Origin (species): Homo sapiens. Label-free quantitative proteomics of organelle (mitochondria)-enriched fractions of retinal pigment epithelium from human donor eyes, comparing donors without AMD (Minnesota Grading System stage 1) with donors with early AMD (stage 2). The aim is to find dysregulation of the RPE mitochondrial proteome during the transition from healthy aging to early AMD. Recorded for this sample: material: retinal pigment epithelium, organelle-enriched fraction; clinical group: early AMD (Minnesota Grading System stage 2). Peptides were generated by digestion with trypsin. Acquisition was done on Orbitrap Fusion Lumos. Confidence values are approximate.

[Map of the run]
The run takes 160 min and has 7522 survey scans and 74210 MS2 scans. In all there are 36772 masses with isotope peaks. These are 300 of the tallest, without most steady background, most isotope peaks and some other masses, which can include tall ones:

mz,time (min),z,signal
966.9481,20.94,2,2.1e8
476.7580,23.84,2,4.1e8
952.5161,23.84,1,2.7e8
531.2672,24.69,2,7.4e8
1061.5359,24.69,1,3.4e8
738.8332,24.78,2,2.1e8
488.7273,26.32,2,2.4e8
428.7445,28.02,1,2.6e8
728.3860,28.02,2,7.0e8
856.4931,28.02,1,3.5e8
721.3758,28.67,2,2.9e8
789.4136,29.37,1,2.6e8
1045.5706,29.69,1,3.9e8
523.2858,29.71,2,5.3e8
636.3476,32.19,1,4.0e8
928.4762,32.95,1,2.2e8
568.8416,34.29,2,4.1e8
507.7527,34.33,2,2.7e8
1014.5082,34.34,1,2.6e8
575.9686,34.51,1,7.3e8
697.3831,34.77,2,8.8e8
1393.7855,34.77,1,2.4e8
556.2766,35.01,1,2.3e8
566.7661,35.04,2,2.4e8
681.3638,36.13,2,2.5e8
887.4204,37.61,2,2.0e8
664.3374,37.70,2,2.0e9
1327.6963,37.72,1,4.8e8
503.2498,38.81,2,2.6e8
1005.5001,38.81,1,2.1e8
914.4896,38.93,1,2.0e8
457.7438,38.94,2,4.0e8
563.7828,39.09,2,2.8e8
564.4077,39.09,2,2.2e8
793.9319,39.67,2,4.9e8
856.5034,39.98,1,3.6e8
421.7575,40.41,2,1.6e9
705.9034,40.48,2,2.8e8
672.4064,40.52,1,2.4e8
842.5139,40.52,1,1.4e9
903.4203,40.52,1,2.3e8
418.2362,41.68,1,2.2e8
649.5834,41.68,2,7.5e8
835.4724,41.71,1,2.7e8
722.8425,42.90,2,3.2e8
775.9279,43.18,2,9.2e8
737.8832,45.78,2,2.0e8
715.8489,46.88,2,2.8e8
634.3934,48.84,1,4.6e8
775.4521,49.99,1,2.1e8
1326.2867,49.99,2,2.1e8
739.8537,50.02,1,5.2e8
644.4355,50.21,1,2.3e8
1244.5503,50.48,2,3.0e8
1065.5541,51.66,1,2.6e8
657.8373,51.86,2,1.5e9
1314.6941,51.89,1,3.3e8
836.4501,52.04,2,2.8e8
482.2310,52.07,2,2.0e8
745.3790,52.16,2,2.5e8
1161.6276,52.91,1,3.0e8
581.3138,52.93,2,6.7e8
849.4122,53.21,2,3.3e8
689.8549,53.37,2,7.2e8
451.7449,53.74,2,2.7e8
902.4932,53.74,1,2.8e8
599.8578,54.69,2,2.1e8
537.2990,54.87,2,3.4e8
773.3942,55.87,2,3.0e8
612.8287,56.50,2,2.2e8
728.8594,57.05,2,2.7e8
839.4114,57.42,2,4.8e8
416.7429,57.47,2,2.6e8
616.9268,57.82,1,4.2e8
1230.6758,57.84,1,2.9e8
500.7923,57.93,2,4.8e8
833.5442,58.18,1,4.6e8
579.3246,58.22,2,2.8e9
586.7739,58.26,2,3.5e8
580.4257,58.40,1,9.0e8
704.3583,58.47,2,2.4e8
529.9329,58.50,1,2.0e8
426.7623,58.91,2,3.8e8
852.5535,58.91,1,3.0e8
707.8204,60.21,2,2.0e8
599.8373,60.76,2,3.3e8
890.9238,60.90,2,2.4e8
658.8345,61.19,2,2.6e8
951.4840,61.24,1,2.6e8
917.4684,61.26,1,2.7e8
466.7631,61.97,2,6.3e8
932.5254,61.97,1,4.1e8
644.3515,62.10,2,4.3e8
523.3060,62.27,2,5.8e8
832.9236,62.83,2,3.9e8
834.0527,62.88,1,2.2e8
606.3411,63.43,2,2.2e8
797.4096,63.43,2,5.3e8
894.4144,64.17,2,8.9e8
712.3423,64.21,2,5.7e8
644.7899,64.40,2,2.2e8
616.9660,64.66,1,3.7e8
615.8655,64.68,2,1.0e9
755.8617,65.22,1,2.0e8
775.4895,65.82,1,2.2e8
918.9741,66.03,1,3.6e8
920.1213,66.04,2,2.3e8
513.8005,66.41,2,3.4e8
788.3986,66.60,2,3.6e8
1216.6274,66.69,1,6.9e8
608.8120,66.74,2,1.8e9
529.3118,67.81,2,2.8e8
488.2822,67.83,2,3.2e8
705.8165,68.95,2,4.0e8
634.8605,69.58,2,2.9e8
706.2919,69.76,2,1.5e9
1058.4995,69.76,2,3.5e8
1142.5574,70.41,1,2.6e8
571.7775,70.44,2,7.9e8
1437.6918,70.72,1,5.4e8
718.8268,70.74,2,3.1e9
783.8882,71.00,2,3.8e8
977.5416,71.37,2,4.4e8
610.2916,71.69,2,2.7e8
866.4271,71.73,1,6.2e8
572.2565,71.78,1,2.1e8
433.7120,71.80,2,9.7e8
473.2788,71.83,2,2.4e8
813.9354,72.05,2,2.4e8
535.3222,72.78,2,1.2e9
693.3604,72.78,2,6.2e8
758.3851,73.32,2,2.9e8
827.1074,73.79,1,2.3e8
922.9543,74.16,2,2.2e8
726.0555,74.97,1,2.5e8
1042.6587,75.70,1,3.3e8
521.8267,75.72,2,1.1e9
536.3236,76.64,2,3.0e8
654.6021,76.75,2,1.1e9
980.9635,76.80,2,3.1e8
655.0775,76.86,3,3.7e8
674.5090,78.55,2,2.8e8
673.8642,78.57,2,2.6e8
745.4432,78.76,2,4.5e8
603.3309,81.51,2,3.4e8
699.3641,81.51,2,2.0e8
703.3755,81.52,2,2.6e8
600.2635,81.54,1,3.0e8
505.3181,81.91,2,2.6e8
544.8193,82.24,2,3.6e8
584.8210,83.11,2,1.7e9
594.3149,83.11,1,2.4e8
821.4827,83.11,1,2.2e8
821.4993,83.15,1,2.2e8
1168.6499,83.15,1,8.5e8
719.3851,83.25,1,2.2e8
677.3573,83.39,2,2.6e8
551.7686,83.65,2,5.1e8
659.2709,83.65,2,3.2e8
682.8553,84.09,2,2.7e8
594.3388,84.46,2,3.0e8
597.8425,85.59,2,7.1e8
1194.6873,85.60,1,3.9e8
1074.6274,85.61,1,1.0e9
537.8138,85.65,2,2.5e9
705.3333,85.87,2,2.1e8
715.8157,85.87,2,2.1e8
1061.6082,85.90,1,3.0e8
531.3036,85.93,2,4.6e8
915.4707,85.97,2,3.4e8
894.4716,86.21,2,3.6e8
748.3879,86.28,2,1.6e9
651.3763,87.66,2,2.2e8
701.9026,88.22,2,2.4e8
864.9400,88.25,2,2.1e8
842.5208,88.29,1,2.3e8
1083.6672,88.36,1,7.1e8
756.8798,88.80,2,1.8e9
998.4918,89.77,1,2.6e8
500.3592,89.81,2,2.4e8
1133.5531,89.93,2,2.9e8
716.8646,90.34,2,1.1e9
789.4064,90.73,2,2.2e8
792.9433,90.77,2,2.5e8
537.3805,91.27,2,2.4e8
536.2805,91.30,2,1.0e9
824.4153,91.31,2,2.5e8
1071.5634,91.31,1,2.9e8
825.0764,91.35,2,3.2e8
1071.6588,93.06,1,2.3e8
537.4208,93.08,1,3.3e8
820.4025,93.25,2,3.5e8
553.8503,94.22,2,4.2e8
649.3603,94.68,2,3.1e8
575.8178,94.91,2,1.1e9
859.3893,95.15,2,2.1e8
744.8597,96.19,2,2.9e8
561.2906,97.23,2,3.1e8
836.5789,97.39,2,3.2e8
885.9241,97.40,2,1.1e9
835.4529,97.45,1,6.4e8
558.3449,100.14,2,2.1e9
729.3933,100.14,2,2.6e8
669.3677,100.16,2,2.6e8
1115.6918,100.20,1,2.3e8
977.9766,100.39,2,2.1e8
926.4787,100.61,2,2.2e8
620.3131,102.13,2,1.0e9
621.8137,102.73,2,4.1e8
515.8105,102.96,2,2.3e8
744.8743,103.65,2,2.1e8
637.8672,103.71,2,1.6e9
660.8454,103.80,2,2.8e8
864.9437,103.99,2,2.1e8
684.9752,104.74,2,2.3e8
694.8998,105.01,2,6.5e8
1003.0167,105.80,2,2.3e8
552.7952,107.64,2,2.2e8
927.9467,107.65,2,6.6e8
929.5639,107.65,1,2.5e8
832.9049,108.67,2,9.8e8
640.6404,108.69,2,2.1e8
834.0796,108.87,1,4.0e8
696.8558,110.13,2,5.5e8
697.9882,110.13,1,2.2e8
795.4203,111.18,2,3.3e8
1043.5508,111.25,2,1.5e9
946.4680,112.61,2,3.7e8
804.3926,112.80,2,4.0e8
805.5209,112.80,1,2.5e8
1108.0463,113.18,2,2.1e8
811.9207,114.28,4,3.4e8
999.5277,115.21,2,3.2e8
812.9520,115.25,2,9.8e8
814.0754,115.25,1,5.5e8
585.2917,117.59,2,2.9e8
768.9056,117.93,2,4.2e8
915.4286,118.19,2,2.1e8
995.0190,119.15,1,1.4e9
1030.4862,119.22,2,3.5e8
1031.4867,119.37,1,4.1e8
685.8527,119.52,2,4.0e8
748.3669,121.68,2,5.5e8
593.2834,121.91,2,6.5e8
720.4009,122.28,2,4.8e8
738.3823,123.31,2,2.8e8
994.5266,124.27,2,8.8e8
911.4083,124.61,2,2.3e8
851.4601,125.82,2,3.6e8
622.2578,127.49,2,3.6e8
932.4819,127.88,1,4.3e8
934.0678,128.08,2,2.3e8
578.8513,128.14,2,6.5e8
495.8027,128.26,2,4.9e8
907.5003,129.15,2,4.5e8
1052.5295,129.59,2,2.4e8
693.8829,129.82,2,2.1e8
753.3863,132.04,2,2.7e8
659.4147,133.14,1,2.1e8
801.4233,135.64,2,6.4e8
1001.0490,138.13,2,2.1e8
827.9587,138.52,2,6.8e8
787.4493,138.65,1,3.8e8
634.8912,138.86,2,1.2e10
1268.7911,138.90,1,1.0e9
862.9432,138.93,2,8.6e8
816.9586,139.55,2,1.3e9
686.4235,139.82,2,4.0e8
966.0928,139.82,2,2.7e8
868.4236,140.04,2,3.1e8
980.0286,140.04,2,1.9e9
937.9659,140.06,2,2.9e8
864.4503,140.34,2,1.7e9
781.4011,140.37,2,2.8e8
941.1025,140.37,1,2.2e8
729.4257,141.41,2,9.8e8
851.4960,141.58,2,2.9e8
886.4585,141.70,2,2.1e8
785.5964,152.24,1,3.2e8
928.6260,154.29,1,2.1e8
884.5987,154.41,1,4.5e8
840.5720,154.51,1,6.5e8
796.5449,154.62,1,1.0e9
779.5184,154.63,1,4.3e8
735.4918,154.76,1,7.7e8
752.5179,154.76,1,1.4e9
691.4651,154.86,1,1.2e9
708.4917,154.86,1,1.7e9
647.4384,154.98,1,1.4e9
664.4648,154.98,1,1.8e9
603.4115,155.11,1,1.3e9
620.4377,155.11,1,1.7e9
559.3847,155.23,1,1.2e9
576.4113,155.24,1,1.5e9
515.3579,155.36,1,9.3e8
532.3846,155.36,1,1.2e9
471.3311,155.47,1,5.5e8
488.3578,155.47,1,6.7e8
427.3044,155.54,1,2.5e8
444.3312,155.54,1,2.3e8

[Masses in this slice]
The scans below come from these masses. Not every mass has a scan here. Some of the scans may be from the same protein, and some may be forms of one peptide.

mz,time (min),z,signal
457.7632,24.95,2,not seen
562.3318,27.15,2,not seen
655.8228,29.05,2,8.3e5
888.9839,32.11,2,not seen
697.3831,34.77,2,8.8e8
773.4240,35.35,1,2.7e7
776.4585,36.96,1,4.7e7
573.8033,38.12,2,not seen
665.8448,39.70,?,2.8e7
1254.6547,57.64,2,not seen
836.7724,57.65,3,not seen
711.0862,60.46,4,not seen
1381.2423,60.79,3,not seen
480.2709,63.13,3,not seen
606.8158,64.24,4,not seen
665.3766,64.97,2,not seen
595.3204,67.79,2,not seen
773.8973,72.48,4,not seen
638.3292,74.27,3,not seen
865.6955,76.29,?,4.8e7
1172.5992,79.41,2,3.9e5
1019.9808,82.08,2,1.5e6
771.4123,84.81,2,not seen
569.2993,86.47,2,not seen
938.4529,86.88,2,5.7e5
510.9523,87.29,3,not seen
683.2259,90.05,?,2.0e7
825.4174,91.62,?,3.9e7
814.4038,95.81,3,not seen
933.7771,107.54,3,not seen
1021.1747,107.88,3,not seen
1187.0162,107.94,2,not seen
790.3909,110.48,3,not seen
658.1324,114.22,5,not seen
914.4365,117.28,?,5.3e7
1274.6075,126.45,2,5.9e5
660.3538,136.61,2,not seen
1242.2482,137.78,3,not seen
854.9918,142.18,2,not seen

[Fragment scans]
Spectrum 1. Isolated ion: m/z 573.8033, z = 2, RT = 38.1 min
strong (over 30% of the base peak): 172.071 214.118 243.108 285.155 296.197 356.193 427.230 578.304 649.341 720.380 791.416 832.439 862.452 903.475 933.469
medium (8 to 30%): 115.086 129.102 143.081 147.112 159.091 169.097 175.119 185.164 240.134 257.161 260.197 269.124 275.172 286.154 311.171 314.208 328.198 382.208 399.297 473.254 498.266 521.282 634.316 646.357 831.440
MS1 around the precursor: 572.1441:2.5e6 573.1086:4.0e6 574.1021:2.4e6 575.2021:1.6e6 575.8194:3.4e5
Ion assignments: [(115.086, "a2"), (143.081, "b2"), (175.119, "y1"), (214.118, "b3"), (257.161, "a4"), (285.155, "b4"), (286.154, "y3-NH3"), (328.198, "a5"), (356.193, "b5"), (427.230, "b6"), (498.266, "b7"), (521.282, "y5"), (578.304, "y6"), (649.341, "y7"), (720.380, "y8"), (791.416, "y9"), (862.452, "y10")]
Peptide call: AAAAAAAAGAFAGR
Reliability: 99%
Protein: Solute carrier family 15 member 4 (SLC15A4, Q8N697)

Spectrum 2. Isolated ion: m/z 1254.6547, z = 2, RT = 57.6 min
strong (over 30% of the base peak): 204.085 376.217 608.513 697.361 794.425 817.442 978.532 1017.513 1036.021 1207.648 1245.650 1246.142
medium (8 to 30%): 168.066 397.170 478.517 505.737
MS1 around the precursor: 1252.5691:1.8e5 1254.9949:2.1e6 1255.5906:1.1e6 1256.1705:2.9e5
Ion assignments: [(376.217, "y4"), (697.361, "b7"), (794.425, "b8"), (817.442, "y9"), (978.532, "b10"), (1017.513, "y11"), (1036.021, "y22²⁺"), (1207.648, "b12"), (1245.650, "parent-H2O²⁺"), (1246.142, "parent-NH3²⁺")]
Peptide call: SPRPTSAPAITQGQVAEGGVLDASAK
Reliability: 90%
Protein: Protein 4.1 (EPB41, P11171)

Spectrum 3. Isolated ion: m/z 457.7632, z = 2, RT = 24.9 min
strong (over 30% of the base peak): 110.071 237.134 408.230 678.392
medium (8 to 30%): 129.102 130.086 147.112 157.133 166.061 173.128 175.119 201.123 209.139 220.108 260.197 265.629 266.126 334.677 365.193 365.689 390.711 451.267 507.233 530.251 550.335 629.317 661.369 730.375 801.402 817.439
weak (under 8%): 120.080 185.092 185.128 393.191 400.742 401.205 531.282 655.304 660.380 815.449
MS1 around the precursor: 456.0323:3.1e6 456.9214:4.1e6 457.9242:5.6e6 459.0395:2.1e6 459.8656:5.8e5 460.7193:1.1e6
Ion assignments: [(110.071, "immonium H"), (175.119, "y1"), (209.139, "a2"), (237.134, "b2"), (266.126, "internal HQ"), (365.193, "b3"), (408.230, "y6²⁺"), (451.267, "y3"), (550.335, "y4"), (661.369, "y5-NH3"), (678.392, "y5"), (815.449, "y6")]
Peptide call: VHQVLYR
Reliability: 99%
Protein: Thiosulfate sulfurtransferase (TST, Q16762)

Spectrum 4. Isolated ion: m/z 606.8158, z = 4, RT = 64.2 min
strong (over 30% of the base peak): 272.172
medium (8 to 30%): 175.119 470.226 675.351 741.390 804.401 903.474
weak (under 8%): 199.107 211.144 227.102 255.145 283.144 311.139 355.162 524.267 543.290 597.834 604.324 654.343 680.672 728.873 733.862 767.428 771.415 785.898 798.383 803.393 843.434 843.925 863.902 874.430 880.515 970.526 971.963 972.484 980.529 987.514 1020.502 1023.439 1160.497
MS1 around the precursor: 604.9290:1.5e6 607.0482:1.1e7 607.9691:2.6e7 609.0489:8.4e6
Ion assignments: [(175.119, "y1"), (199.107, "internal PT"), (211.144, "b2"), (227.102, "internal PE"), (255.145, "y2-NH3"), (272.172, "y2"), (355.162, "internal PEQ"), (470.226, "internal PTGVD"), (543.290, "y5"), (654.343, "b6"), (741.390, "y7"), (767.428, "b7"), (880.515, "b8")]
Peptide call: IPEQSVLLLHAC(cam)AHNPTGVDPR
Reliability: 90%
Protein: Aspartate aminotransferase, mitochondrial (GOT2, P00505)

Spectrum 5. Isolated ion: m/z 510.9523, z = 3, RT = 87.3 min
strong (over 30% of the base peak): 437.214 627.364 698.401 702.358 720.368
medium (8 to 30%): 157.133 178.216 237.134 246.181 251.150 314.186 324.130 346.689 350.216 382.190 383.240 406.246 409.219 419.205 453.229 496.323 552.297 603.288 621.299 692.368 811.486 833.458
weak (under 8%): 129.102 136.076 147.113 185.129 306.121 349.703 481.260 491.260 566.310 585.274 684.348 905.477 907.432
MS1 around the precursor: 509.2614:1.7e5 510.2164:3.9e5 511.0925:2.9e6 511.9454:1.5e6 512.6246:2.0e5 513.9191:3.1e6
Ion assignments: [(129.102, "y1-H2O"), (147.113, "y1"), (157.133, "internal LA-CO"), (185.129, "internal LA"), (237.134, "internal HV"), (246.181, "y2"), (251.150, "internal HL"), (306.121, "b3-H2O"), (314.186, "y5²⁺"), (324.130, "b3"), (349.703, "y6²⁺"), (350.216, "internal IHV"), (382.190, "internal MIH"), (383.240, "y3"), (406.246, "y7²⁺"), (409.219, "a4"), (419.205, "b4-H2O"), (437.214, "b4"), (453.229, "internal AMIH"), (481.260, "internal MIHV"), (496.323, "y4"), (603.288, "b6-H2O"), (621.299, "b6"), (627.364, "y5"), (692.368, "a7"), (698.401, "y6"), (702.358, "b7-H2O"), (720.368, "b7"), (811.486, "y7"), (833.458, "b8")]
Peptide call: EGHLPSVLAMIHVK
Reliability: 99%
Protein: Large neutral amino acids transporter small subunit 2 (SLC7A8, Q9UHI5)

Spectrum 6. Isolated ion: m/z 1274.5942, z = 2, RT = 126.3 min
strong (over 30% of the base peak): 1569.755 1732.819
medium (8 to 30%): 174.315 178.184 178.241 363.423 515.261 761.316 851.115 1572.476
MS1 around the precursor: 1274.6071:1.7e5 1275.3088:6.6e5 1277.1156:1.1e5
Ion assignments: [(515.261, "y4"), (761.316, "y6"), (1569.755, "y14"), (1732.819, "y15")]
Peptide call: SGSNLELDYPPALLTTDMDNPER
Reliability: 60%
Protein: Serine/threonine-protein kinase LMTK2 (LMTK2, Q8IWU2), if the peptide is right

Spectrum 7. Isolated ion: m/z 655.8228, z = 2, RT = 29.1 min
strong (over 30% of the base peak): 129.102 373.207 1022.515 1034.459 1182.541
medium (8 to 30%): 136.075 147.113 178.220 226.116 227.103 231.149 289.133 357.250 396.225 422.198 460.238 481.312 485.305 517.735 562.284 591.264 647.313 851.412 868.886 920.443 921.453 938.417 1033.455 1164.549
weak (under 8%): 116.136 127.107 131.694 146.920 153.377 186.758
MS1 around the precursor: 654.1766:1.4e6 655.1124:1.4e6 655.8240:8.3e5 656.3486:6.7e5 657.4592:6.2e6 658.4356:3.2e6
Ion assignments: [(129.102, "y1-H2O"), (147.113, "y1"), (227.103, "internal PE"), (289.133, "b2"), (373.207, "y3"), (460.238, "y4"), (591.264, "b5"), (647.313, "parent-NH3²⁺"), (851.412, "b7"), (920.443, "b8-H2O"), (921.453, "y8"), (1022.515, "y9"), (1164.549, "b10"), (1182.541, "y10")]
Peptide call: KC(cam)TSNFLSPEK
Reliability: 99%
Protein: Sortilin (SORT1, Q99523)

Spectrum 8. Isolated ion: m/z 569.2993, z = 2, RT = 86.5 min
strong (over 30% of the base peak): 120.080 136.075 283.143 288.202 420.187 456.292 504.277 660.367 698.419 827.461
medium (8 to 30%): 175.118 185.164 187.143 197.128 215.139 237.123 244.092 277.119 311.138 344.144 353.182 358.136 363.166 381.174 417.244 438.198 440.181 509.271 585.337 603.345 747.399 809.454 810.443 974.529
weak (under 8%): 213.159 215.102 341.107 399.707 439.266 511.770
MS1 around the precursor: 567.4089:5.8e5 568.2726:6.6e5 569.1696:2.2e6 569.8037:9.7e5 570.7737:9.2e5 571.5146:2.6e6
Ion assignments: [(120.080, "immonium F"), (136.075, "immonium Y"), (175.118, "y1"), (277.119, "internal FE"), (283.143, "a2"), (311.138, "b2"), (439.266, "y4-NH3"), (440.181, "b3"), (456.292, "y4"), (585.337, "y5"), (698.419, "y6"), (809.454, "y7-H2O"), (827.461, "y7"), (974.529, "y8")]
Peptide call: YFELEPLAR
Reliability: 99%
Protein: ADP-ribosylation factor-like protein 15 (ARL15, Q9NXU5)

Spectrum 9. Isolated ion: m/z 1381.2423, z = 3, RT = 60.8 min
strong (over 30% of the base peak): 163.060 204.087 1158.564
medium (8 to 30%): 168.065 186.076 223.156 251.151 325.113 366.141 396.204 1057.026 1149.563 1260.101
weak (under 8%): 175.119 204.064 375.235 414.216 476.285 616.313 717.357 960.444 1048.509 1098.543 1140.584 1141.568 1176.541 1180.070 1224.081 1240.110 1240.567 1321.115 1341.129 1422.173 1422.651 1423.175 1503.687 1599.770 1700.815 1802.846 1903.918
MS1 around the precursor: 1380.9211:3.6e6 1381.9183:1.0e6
Ion assignments: [(168.065, "oxonium HexNAc-2H2O"), (175.119, "y1"), (186.076, "oxonium HexNAc-H2O"), (204.087, "oxonium HexNAc"), (223.156, "a2"), (251.151, "b2"), (366.141, "oxonium HexHexNAc"), (375.235, "y3"), (396.204, "b3-H2O"), (414.216, "b3"), (476.285, "y4"), (616.313, "b5"), (717.357, "b6"), (960.444, "b9"), (1057.026, "Y0²⁺"), (1158.564, "Y1²⁺"), (1260.101, "Y2²⁺"), (1341.129, "Y3²⁺"), (1422.173, "Y4²⁺")]
Peptide call: HLYTTTGGETDFTN(HexNAc2Hex10)VTSLR with an M+2 precursor
Reliability: 90%
Protein: Sortilin (SORT1, Q99523)

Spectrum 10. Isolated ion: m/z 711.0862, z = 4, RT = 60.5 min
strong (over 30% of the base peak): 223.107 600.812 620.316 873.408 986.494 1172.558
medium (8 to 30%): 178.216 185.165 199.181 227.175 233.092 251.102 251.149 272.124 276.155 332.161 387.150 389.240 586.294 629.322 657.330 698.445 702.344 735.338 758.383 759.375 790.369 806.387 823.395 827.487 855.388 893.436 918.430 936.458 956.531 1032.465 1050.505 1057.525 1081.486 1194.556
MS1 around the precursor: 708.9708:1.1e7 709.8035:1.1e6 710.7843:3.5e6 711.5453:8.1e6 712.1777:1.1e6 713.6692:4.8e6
Ion assignments: [(223.107, "a2"), (233.092, "b2-H2O"), (251.102, "b2"), (272.124, "internal AEA"), (332.161, "b3-H2O"), (387.150, "internal AEAN(deam)"), (586.294, "y5"), (657.330, "y6"), (702.344, "b6-NH3"), (758.383, "y7"), (855.388, "y8-H2O"), (873.408, "y8"), (893.436, "y26³⁺"), (986.494, "y9"), (1057.525, "y10"), (1172.558, "y11")]
Peptide call: YSVLQQHAEAN(deam)GVDGVDALDTASHTNK
Reliability: 85%
Protein: Sortilin (SORT1, Q99523)

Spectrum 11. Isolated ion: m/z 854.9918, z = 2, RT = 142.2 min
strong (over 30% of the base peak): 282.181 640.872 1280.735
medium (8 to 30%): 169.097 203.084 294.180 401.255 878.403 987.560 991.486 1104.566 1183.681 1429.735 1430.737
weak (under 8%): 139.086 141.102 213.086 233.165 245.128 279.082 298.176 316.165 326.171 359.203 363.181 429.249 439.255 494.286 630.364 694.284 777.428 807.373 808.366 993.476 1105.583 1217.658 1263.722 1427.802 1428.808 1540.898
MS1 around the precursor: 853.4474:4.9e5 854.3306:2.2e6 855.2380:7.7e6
Ion assignments: [(141.102, "a2"), (169.097, "b2"), (245.128, "y2-NH3"), (282.181, "b3"), (294.180, "internal PPV"), (359.203, "y3"), (401.255, "a4"), (429.249, "b4"), (494.286, "y9²⁺"), (640.872, "y12²⁺"), (777.428, "y7"), (987.560, "y9"), (1183.681, "y11"), (1280.735, "y12"), (1427.802, "y13"), (1428.808, "y13 M+1"), (1540.898, "y14")]
Peptide call: PALFPPVPLFTAVPSR
Reliability: 99%
Protein: Mannosyl-oligosaccharide glucosidase (MOGS, Q13724)

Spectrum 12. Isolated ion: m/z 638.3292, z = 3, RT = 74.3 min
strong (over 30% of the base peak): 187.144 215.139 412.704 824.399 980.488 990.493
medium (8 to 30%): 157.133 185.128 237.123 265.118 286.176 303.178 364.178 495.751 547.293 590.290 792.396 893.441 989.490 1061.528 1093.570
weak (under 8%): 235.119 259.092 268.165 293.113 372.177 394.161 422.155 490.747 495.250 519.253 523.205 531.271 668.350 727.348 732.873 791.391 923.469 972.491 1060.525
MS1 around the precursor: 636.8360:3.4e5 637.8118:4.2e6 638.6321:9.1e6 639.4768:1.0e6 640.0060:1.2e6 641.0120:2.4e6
Ion assignments: [(157.133, "a2"), (185.128, "b2"), (235.119, "internal PH"), (237.123, "internal TY-CO"), (259.092, "internal EE"), (265.118, "internal TY"), (268.165, "b3-H2O"), (286.176, "b3"), (293.113, "internal YE"), (303.178, "y2"), (364.178, "y6²⁺"), (372.177, "internal EEI"), (394.161, "internal TYE"), (412.704, "y7²⁺"), (422.155, "internal YEE"), (490.747, "y9²⁺"), (519.253, "y4"), (523.205, "internal TYEE"), (547.293, "y10²⁺"), (590.290, "y5"), (668.350, "y12²⁺"), (727.348, "y6"), (732.873, "y13²⁺"), (824.399, "y7"), (923.469, "y8"), (980.488, "y9"), (1093.570, "y10")]
Peptide call: LATYEEILGVPHASEQR
Reliability: 99%
Protein: NBAS subunit of NRZ tethering complex (NBAS, A2RRP1)

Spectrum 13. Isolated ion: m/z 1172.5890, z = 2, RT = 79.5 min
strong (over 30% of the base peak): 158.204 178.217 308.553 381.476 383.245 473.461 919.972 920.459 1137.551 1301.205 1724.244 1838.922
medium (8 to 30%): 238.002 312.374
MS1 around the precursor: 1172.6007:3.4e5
Ion assignments: [(919.972, "y15²⁺"), (1137.551, "y9"), (1838.922, "y15")]
Peptide call: AGTYLPQSYLIHEHMVITDR
Reliability: 60%
Protein: Integral membrane protein 2B (ITM2B, Q9Y287), if the peptide is right

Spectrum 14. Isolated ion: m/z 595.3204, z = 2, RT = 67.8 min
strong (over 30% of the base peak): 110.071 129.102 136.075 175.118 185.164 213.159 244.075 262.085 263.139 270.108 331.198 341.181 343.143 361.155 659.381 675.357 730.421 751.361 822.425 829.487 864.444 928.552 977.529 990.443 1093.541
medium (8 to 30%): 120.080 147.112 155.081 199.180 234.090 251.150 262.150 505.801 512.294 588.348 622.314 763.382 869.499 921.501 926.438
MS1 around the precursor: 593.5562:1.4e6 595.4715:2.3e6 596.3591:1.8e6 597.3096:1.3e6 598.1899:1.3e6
Ion assignments: [(175.118, "y1"), (234.090, "a2"), (244.075, "b2-H2O"), (262.085, "b2"), (343.143, "b3-H2O"), (361.155, "b3"), (588.348, "y6"), (659.381, "y7"), (730.421, "y8"), (829.487, "y9"), (928.552, "y10")]
Peptide call: C(cam)TVVAAVLGSGR
Reliability: 99%
Protein: NLR family member X1 (NLRX1, Q86UT6)

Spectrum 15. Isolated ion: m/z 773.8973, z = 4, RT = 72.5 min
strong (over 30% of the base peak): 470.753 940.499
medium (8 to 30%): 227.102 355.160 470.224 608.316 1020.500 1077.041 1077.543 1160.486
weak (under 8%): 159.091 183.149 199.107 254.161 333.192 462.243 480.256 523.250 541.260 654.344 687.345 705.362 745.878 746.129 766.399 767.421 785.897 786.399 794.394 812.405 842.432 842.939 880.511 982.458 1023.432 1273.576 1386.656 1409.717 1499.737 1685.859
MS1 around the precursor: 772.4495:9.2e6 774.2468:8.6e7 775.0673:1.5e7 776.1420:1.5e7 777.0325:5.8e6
Compared with scan 4, this peptide measures about 668.33 Da heavier. The peaks in common include that scan's b6, b7 and b8. Moved by the same mass: that scan's y2 to 940.499 (y7 here), y7 to 1409.717 (y12 here).
Ion assignments: [(159.091, "immonium W"), (183.149, "a2"), (199.107, "internal PT"), (227.102, "internal PE"), (254.161, "internal PR"), (333.192, "y2"), (355.160, "internal PEQ"), (462.243, "y7-NH3²⁺"), (470.224, "internal PTGVD"), (470.753, "y7²⁺"), (480.256, "internal PRPE"), (541.260, "internal PEQSV"), (608.316, "internal PRPEQ"), (654.344, "b6"), (687.345, "y5"), (705.362, "y12²⁺"), (767.421, "b7"), (794.394, "internal PRPEQW"), (842.432, "b15²⁺"), (842.939, "b15²⁺ M+1"), (880.511, "b8"), (940.499, "y7"), (1077.041, "b20²⁺"), (1077.543, "b20²⁺ M+1"), (1409.717, "y12")]
Peptide call: IPEQSVLLLHAC(cam)AHNPTGVDPRPEQWK
Reliability: 90%
Protein: Aspartate aminotransferase, mitochondrial (GOT2, P00505)

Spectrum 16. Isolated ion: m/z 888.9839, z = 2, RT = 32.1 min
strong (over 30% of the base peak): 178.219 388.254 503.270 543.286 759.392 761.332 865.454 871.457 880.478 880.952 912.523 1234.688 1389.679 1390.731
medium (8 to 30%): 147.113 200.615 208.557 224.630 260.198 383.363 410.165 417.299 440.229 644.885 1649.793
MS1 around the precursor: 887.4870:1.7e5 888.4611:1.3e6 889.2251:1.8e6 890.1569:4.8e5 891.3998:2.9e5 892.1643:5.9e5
Ion assignments: [(147.113, "y1"), (260.198, "y2"), (388.254, "y4"), (543.286, "b4"), (759.392, "b14²⁺"), (865.454, "b7"), (880.478, "parent-NH3²⁺"), (912.523, "y9"), (1234.688, "y12")]
Peptide call: RKEEPPQPQLAN(deam)GALK
Reliability: 80%
Protein: GEL complex subunit OPTI (RAB5IF, Q9BUV8), if the peptide is right

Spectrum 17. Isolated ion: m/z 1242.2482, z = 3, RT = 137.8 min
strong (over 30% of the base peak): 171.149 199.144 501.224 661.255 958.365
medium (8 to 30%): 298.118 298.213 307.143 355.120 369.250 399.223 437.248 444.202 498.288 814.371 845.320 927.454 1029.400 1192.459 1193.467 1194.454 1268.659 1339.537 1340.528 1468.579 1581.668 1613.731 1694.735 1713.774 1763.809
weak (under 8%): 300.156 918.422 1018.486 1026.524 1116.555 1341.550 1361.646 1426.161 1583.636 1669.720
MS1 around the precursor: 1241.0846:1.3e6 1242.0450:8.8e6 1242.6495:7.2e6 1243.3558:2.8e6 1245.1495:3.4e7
Ion assignments: [(171.149, "a2"), (199.144, "b2"), (298.213, "b3"), (300.156, "internal VAE"), (307.143, "y2"), (355.120, "internal C(cam)GH"), (369.250, "b4"), (399.223, "internal VVAE"), (444.202, "y3"), (498.288, "b5"), (501.224, "y4"), (661.255, "y5"), (1116.555, "b10"), (1341.550, "y10"), (1361.646, "y22²⁺"), (1426.161, "y23²⁺"), (1763.809, "y29²⁺")]
Peptide call: VVVAENFDEIVNNENKDVLIEFYAPW(ox)C(cam)GHC(cam)K
Reliability: 30%
Also possible: VVVAENFDEIVNNENKDVLIEFYAP(ox)WC(cam)GHC(cam)K (10%)
The doubt is over which residue is modified.
Protein: Protein disulfide-isomerase A3 (PDIA3, P30101), if the peptide is right

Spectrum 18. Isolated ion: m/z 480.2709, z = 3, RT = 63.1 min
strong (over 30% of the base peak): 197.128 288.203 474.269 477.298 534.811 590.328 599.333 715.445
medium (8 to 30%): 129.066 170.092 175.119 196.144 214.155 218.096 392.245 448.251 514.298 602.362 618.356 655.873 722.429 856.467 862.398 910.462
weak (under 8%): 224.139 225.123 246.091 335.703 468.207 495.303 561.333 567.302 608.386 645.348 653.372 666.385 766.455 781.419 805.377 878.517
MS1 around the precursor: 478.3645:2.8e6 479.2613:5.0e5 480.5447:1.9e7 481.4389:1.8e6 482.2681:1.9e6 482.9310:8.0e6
Ion assignments: [(175.119, "y1"), (214.155, "a2"), (224.139, "b2-H2O"), (225.123, "b2-NH3"), (288.203, "y2"), (335.703, "y5²⁺"), (392.245, "y6²⁺"), (468.207, "b4-H2O"), (474.269, "parent-H2O³⁺"), (477.298, "y8²⁺"), (514.298, "y4"), (534.811, "y9²⁺"), (567.302, "b10-H2O²⁺"), (590.328, "y10-H2O²⁺"), (599.333, "y10²⁺"), (653.372, "y5-NH3"), (655.873, "y11²⁺"), (766.455, "y6-NH3")]
Peptide call: QIEDGLLRPELR
Reliability: 99%
Protein: Electrogenic sodium bicarbonate cotransporter 4 (SLC4A5, Q9BY07)

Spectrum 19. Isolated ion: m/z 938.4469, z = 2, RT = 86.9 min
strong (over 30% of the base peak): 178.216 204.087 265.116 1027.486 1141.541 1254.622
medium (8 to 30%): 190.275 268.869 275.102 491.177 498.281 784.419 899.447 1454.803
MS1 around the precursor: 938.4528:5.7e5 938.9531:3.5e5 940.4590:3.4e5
Ion assignments: [(265.116, "a2"), (275.102, "b2-H2O"), (491.177, "b4-H2O"), (784.419, "y6"), (899.447, "y7"), (1027.486, "y8"), (1141.541, "y9"), (1254.622, "y10")]
Peptide call: EYESILNQDLMEHVR
Reliability: 90%
Protein: Guanine nucleotide exchange factor DBS (MCF2L, O15068)

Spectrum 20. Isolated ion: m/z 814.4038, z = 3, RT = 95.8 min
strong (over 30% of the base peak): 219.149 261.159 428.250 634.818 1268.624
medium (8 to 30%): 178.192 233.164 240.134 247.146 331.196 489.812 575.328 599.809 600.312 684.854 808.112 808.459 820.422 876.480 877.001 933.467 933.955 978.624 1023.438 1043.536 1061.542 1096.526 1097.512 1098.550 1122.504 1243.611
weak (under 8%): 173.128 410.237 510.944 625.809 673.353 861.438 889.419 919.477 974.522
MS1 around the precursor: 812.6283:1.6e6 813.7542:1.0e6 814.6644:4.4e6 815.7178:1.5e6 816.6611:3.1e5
Ion assignments: [(219.149, "a2"), (247.146, "b2"), (331.196, "y3"), (410.237, "y4-H2O"), (428.250, "y4"), (575.328, "y5"), (599.809, "b10²⁺"), (600.312, "b10²⁺ M+1"), (673.353, "b11²⁺"), (861.438, "b7"), (889.419, "b15-H2O²⁺"), (933.467, "y9"), (933.955, "b16²⁺"), (974.522, "b8"), (1043.536, "b9-H2O"), (1061.542, "b9"), (1096.526, "y10"), (1243.611, "y11")]
Peptide call: FVEKEDLLSHFYETGAFPPSK
Reliability: 99%
Protein: Acyl-CoA:lysophosphatidylglycerol acyltransferase 1 (LPGAT1, Q92604)

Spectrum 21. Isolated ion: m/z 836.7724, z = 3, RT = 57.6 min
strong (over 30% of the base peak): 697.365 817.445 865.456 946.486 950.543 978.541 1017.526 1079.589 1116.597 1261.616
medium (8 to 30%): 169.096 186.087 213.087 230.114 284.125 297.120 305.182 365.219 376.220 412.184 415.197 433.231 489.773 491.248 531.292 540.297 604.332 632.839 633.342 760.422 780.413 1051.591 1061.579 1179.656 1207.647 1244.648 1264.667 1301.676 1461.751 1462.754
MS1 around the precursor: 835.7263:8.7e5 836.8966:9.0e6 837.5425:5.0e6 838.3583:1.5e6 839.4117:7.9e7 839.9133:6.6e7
The same neutral mass as scan 2, in a different charge state and at about the same time. The peaks in common include scan 2's b7, b10, b12, y4, y9 and y11.
Ion assignments: [(169.096, "internal AP"), (186.087, "internal QG"), (230.114, "internal TQ"), (305.182, "y3"), (376.220, "y4"), (415.197, "internal TQGQ"), (433.231, "b9²⁺"), (489.773, "b10²⁺"), (491.248, "y5"), (531.292, "b11-H2O²⁺"), (540.297, "b11²⁺"), (604.332, "y6"), (632.839, "b13²⁺"), (633.342, "b13²⁺ M+1"), (697.365, "b7"), (760.422, "y8"), (817.445, "y9"), (865.456, "b9"), (946.486, "y10"), (950.543, "a10"), (978.541, "b10"), (1017.526, "y11"), (1051.591, "a11"), (1061.579, "b11-H2O"), (1079.589, "b11"), (1116.597, "y12"), (1179.656, "a12"), (1207.647, "b12"), (1244.648, "y13"), (1264.667, "b13"), (1301.676, "y14")]
Peptide call: SPRPTSAPAITQGQVAEGGVLDASAK
Reliability: 99%
Protein: Protein 4.1 (EPB41, P11171)

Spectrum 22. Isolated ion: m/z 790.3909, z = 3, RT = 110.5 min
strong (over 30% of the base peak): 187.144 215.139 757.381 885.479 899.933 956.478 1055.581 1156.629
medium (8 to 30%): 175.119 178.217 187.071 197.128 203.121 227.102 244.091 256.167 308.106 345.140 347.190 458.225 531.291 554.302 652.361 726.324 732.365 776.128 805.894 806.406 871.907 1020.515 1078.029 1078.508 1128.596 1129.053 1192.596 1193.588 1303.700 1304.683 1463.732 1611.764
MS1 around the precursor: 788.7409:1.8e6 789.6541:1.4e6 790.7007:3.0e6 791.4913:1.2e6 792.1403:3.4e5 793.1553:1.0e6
Ion assignments: [(175.119, "y1"), (187.144, "a2"), (197.128, "b2-H2O"), (215.139, "b2"), (227.102, "internal PE"), (244.091, "internal DQ"), (308.106, "internal FC(cam)"), (345.140, "internal TDQ"), (458.225, "b4"), (531.291, "y4"), (652.361, "y11²⁺"), (732.365, "y12²⁺"), (757.381, "y6"), (805.894, "y13²⁺"), (885.479, "y7"), (899.933, "y15²⁺"), (956.478, "y16²⁺"), (1020.515, "y17²⁺"), (1055.581, "y9"), (1078.029, "y18²⁺"), (1156.629, "y10"), (1303.700, "y11"), (1463.732, "y12")]
Peptide call: ITDQIGMFC(cam)FTGLKPEQVER
Reliability: 99%
Protein: Aspartate aminotransferase, mitochondrial (GOT2, P00505)

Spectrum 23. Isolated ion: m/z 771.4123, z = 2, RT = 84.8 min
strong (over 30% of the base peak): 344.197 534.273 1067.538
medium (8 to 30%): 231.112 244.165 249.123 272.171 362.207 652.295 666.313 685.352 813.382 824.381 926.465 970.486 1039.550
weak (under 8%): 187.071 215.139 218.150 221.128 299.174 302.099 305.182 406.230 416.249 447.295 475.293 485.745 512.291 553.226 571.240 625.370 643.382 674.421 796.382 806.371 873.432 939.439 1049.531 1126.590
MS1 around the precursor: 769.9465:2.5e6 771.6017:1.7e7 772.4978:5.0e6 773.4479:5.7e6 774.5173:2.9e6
Ion assignments: [(215.139, "internal TL"), (221.128, "a2"), (231.112, "b2-H2O"), (244.165, "y2"), (249.123, "b2"), (344.197, "b3-H2O"), (362.207, "b3"), (416.249, "y4"), (447.295, "a4"), (475.293, "b4"), (485.745, "y10²⁺"), (534.273, "y11²⁺"), (685.352, "y7"), (873.432, "y9"), (970.486, "y10"), (1049.531, "y11-H2O"), (1067.538, "y11")]
Peptide call: FTLLPPTSPGDTAPK
Reliability: 99%
Protein: Mannosyl-oligosaccharide glucosidase (MOGS, Q13724)

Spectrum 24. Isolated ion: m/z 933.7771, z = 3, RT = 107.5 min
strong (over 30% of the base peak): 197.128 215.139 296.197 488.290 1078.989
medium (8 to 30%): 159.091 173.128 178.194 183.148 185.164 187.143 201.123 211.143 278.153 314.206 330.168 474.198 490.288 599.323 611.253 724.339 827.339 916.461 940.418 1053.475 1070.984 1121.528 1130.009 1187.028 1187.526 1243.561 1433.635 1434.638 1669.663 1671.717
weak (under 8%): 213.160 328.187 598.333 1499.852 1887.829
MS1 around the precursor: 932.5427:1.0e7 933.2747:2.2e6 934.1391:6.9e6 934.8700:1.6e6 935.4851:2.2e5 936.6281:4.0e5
Ion assignments: [(159.091, "immonium W"), (173.128, "internal TV-CO"), (183.148, "internal PI-CO"), (185.164, "internal VI-CO"), (187.143, "a2"), (197.128, "b2-H2O"), (201.123, "internal TV"), (211.143, "internal PI"), (213.160, "internal VI"), (215.139, "b2"), (278.153, "y2"), (296.197, "b3-H2O"), (314.206, "b3"), (328.187, "internal VID"), (330.168, "internal IDT"), (474.198, "internal PGFGD"), (488.290, "y4"), (599.323, "y5-NH3"), (611.253, "internal PGFGDH"), (1078.989, "y18²⁺"), (1187.028, "y20²⁺"), (1187.526, "y9-H2O"), (1243.561, "y21²⁺"), (1433.635, "y11"), (1434.638, "y11 M+1")]
Peptide call: LTVIDTPGFGDHINNENC(cam)WQPIMK
Reliability: 90%
Protein: Septin-9 (SEPTIN9, Q9UHD8)

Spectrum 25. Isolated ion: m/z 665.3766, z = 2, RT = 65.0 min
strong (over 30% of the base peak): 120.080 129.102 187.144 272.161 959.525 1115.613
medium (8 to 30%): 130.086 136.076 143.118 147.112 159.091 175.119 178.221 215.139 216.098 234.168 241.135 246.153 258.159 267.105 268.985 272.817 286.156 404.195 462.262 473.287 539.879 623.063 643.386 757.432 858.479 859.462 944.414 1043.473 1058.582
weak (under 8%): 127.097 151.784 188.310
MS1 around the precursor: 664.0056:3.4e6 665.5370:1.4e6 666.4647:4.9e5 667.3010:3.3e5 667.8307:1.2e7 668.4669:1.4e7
Ion assignments: [(175.119, "y1"), (187.144, "a2"), (215.139, "b2"), (216.098, "internal TN"), (246.153, "y2"), (272.161, "b3"), (473.287, "y4"), (643.386, "y6"), (757.432, "y7"), (858.479, "y8"), (959.525, "y9"), (1058.582, "y10"), (1115.613, "y11")]
Peptide call: TIGVTTNGINLAR
Reliability: 99%
Protein: Molybdenum cofactor biosynthesis protein 1 (MOCS1, Q9NZB8)

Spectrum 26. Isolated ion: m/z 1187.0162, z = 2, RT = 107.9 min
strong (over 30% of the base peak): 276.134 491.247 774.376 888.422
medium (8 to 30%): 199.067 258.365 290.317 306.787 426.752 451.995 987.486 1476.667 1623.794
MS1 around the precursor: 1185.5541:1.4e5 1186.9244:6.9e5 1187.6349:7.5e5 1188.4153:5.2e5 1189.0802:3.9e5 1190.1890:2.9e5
Ion assignments: [(276.134, "b2"), (491.247, "y5"), (774.376, "y7"), (888.422, "y8"), (987.486, "y9"), (1476.667, "y13")]
Peptide call: FQAC(cam)NEFSEC(cam)LVNPWSGEAK
Reliability: 90%
Protein: Interphotoreceptor matrix proteoglycan 2 (IMPG2, Q9BZV3)

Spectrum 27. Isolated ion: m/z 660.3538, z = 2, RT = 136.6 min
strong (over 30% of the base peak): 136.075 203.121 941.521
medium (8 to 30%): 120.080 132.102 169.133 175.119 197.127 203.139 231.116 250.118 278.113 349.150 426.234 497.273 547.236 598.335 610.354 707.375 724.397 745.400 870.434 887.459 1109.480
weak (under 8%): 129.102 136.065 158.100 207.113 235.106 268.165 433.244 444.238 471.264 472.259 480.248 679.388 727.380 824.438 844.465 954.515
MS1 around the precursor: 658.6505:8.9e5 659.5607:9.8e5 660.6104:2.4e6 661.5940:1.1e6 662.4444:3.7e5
Ion assignments: [(132.102, "y1"), (136.075, "immonium Y"), (203.121, "a2"), (203.139, "y2"), (231.116, "b2"), (349.150, "internal NYA"), (426.234, "internal PTIN"), (480.248, "y4"), (497.273, "internal PTINA"), (610.354, "internal PTINAI"), (727.380, "b7"), (954.515, "b9")]
Peptide call: MVPTINAINYAL
Reliability: 90%
Protein: RPE-retinal G protein-coupled receptor (RGR, P47804)

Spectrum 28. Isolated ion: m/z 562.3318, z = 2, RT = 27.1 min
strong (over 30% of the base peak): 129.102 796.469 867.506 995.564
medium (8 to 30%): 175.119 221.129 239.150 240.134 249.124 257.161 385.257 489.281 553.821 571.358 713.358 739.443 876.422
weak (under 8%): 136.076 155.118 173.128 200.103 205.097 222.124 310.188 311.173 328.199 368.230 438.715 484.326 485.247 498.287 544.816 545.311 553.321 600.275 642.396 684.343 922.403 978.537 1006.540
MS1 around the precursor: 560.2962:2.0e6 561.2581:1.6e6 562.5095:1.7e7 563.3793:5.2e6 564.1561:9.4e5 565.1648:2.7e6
Ion assignments: [(175.119, "y1"), (200.103, "internal QA"), (239.150, "b2-H2O"), (240.134, "b2-NH3"), (257.161, "b2"), (310.188, "b3-H2O"), (311.173, "b3-NH3"), (328.199, "b3"), (368.230, "y3-NH3"), (385.257, "y3"), (484.326, "y4"), (489.281, "y10-H2O²⁺"), (498.287, "y10²⁺"), (553.821, "parent-NH3²⁺"), (571.358, "y5"), (642.396, "y6"), (739.443, "y7"), (796.469, "y8"), (867.506, "y9"), (978.537, "y10-NH3"), (995.564, "y10")]
Peptide call: KQAGPASVPLR
Reliability: 99%
Protein: Protein disulfide-isomerase A3 (PDIA3, P30101)
Likely also present: TFYIDHNSK [z=2] - b2 249.124, y4 485.247, y5 600.275, y6 713.358, y7 876.422

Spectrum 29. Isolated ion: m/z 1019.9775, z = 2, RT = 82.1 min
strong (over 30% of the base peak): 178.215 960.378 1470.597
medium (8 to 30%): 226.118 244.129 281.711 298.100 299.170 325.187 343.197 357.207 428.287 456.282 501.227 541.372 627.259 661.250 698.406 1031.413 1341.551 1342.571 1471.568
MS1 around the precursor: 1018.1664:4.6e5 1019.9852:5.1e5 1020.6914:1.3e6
Ion assignments: [(226.118, "b2-H2O"), (244.129, "b2"), (325.187, "b3-H2O"), (343.197, "b3"), (428.287, "a4"), (456.282, "b4"), (501.227, "y4"), (661.250, "y5"), (698.406, "b6"), (960.378, "y7"), (1031.413, "y8"), (1341.551, "y10"), (1470.597, "y11")]
Peptide call: KDVLIEFYAPW(ox)C(cam)GHC(cam)K
Reliability: 55%
Also possible: KDVLIEFYAP(ox)WC(cam)GHC(cam)K (15%)
The doubt is over which residue is modified.
Protein: Protein disulfide-isomerase A3 (PDIA3, P30101) (or a close relative), if the peptide is right

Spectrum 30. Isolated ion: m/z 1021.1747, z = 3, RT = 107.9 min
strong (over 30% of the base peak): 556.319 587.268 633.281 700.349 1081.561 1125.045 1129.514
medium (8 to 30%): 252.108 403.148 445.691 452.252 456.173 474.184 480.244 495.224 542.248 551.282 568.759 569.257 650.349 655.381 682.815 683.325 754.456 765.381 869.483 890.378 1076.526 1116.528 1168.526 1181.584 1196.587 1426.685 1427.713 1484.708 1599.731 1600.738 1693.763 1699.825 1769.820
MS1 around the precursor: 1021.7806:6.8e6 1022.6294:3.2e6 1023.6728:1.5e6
Ion assignments: [(403.148, "b4"), (456.173, "b5-H2O"), (474.184, "b5"), (480.244, "internal PPDAV"), (551.282, "internal PPDAVA"), (556.319, "y5"), (569.257, "b6-H2O"), (587.268, "b6"), (655.381, "y6"), (700.349, "b7"), (754.456, "y7"), (869.483, "y8"), (1076.526, "y20²⁺"), (1081.561, "y10"), (1116.528, "y21-NH3²⁺"), (1125.045, "y21²⁺"), (1181.584, "y22²⁺"), (1196.587, "y11"), (1484.708, "y13"), (1599.731, "y14"), (1600.738, "y14 M+1"), (1769.820, "y16")]
Peptide call: SGEEALIIPPDAVAVDC(cam)KDPDDVVPVGQR
Reliability: 99%
Protein: Integral membrane protein 2B (ITM2B, Q9Y287)

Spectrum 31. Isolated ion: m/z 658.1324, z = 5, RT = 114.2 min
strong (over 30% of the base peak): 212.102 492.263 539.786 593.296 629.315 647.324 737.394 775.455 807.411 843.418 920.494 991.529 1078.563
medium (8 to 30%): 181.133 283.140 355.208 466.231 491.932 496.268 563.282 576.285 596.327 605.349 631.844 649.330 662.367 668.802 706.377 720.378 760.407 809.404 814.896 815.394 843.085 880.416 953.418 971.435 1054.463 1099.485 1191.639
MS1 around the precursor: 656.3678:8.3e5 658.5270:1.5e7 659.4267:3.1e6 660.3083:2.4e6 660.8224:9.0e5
Ion assignments: none made
Peptide call: not identified

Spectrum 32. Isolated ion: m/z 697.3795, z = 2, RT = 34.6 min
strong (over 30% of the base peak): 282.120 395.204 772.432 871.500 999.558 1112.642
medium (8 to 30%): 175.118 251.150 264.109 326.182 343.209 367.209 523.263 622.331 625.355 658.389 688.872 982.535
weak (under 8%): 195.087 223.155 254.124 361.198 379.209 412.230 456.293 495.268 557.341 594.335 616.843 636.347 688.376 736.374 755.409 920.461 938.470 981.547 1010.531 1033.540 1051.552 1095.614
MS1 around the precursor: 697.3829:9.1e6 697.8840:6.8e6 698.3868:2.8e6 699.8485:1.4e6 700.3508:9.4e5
Ion assignments: [(175.118, "y1"), (195.087, "internal GH"), (223.155, "internal HL-CO"), (251.150, "internal HL"), (254.124, "a3"), (264.109, "b3-H2O"), (282.120, "b3"), (326.182, "y3-NH3"), (343.209, "y3"), (367.209, "a4"), (379.209, "internal HLQ"), (395.204, "b4"), (456.293, "y4"), (495.268, "a5"), (523.263, "b5"), (557.341, "y5"), (594.335, "a6"), (616.843, "y11-NH3²⁺"), (622.331, "b6"), (625.355, "y11²⁺"), (658.389, "y6"), (688.376, "parent-H2O²⁺"), (688.872, "parent-NH3²⁺"), (736.374, "b7"), (755.409, "y7-NH3"), (772.432, "y7"), (871.500, "y8"), (920.461, "b9-H2O"), (938.470, "b9"), (981.547, "y9-H2O"), (982.535, "y9-NH3"), (999.558, "y9"), (1033.540, "b10-H2O"), (1051.552, "b10"), (1095.614, "y10-NH3"), (1112.642, "y10")]
Peptide call: SGHLQVNTTLPAR
Reliability: 99%
Protein: RPE-retinal G protein-coupled receptor (RGR, P47804)

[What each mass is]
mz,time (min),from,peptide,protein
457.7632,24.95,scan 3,VHQVLYR,TST
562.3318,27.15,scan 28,KQAGPASVPLR,PDIA3
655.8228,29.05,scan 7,KC(cam)TSNFLSPEK,SORT1
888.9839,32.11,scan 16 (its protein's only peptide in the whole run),RKEEPPQPQLAN(deam)GALK (uncertain),"RAB5IF, if the peptide is right (rests on one peptide)"
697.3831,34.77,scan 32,SGHLQVNTTLPAR,RGR
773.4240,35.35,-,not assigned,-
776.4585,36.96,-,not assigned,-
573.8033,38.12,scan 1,AAAAAAAAGAFAGR,SLC15A4
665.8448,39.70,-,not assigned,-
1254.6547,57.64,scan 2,SPRPTSAPAITQGQVAEGGVLDASAK,EPB41
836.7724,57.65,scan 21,SPRPTSAPAITQGQVAEGGVLDASAK,EPB41
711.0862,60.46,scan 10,YSVLQQHAEAN(deam)GVDGVDALDTASHTNK,SORT1
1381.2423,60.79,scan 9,HLYTTTGGETDFTN(HexNAc2Hex10)VTSLR with an M+2 precursor,SORT1
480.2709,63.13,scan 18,QIEDGLLRPELR,SLC4A5
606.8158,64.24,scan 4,IPEQSVLLLHAC(cam)AHNPTGVDPR,GOT2
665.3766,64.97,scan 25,TIGVTTNGINLAR,MOCS1
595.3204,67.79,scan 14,C(cam)TVVAAVLGSGR,NLRX1
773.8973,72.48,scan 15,IPEQSVLLLHAC(cam)AHNPTGVDPRPEQWK,GOT2
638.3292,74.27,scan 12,LATYEEILGVPHASEQR,NBAS
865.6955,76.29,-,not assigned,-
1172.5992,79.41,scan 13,AGTYLPQSYLIHEHMVITDR (uncertain),"ITM2B, if the peptide is right"
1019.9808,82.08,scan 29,KDVLIEFYAPW(ox)C(cam)GHC(cam)K (uncertain),"PDIA3 (or a close relative), if the peptide is right"
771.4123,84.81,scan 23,FTLLPPTSPGDTAPK,MOGS
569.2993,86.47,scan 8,YFELEPLAR,ARL15
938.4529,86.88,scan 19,EYESILNQDLMEHVR,MCF2L
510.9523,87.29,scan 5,EGHLPSVLAMIHVK,SLC7A8
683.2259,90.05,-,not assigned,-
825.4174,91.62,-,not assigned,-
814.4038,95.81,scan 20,FVEKEDLLSHFYETGAFPPSK,LPGAT1
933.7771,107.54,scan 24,LTVIDTPGFGDHINNENC(cam)WQPIMK,SEPTIN9
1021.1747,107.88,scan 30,SGEEALIIPPDAVAVDC(cam)KDPDDVVPVGQR,ITM2B
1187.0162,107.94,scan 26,FQAC(cam)NEFSEC(cam)LVNPWSGEAK,IMPG2
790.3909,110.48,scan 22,ITDQIGMFC(cam)FTGLKPEQVER,GOT2
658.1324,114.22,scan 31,not assigned,-
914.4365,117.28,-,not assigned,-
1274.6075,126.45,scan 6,SGSNLELDYPPALLTTDMDNPER (uncertain),"LMTK2, if the peptide is right"
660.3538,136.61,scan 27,MVPTINAINYAL,RGR
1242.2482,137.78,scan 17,VVVAENFDEIVNNENKDVLIEFYAPW(ox)C(cam)GHC(cam)K (only a guess),"PDIA3, if the peptide is right"
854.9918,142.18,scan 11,PALFPPVPLFTAVPSR,MOGS

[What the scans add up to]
- Scans 4, 15 and 22: 3 peptides of Aspartate aminotransferase, mitochondrial (GOT2, P00505). These scans cover residues 201-227 and 374-393 of its 430 residues.
- Scans 7, 9 and 10: 3 peptides of Sortilin (SORT1, Q99523). These scans cover residues 393-411, 739-749 and 792-818 of its 831 residues.
- Scans 11 and 23: 2 peptides of Mannosyl-oligosaccharide glucosidase (MOGS, Q13724). These scans cover residues 242-256 and 426-441 of its 837 residues.
- Scans 27 and 32: 2 peptides of RPE-retinal G protein-coupled receptor (RGR, P47804). These scans cover residues 206-218 and 256-267 of its 291 residues.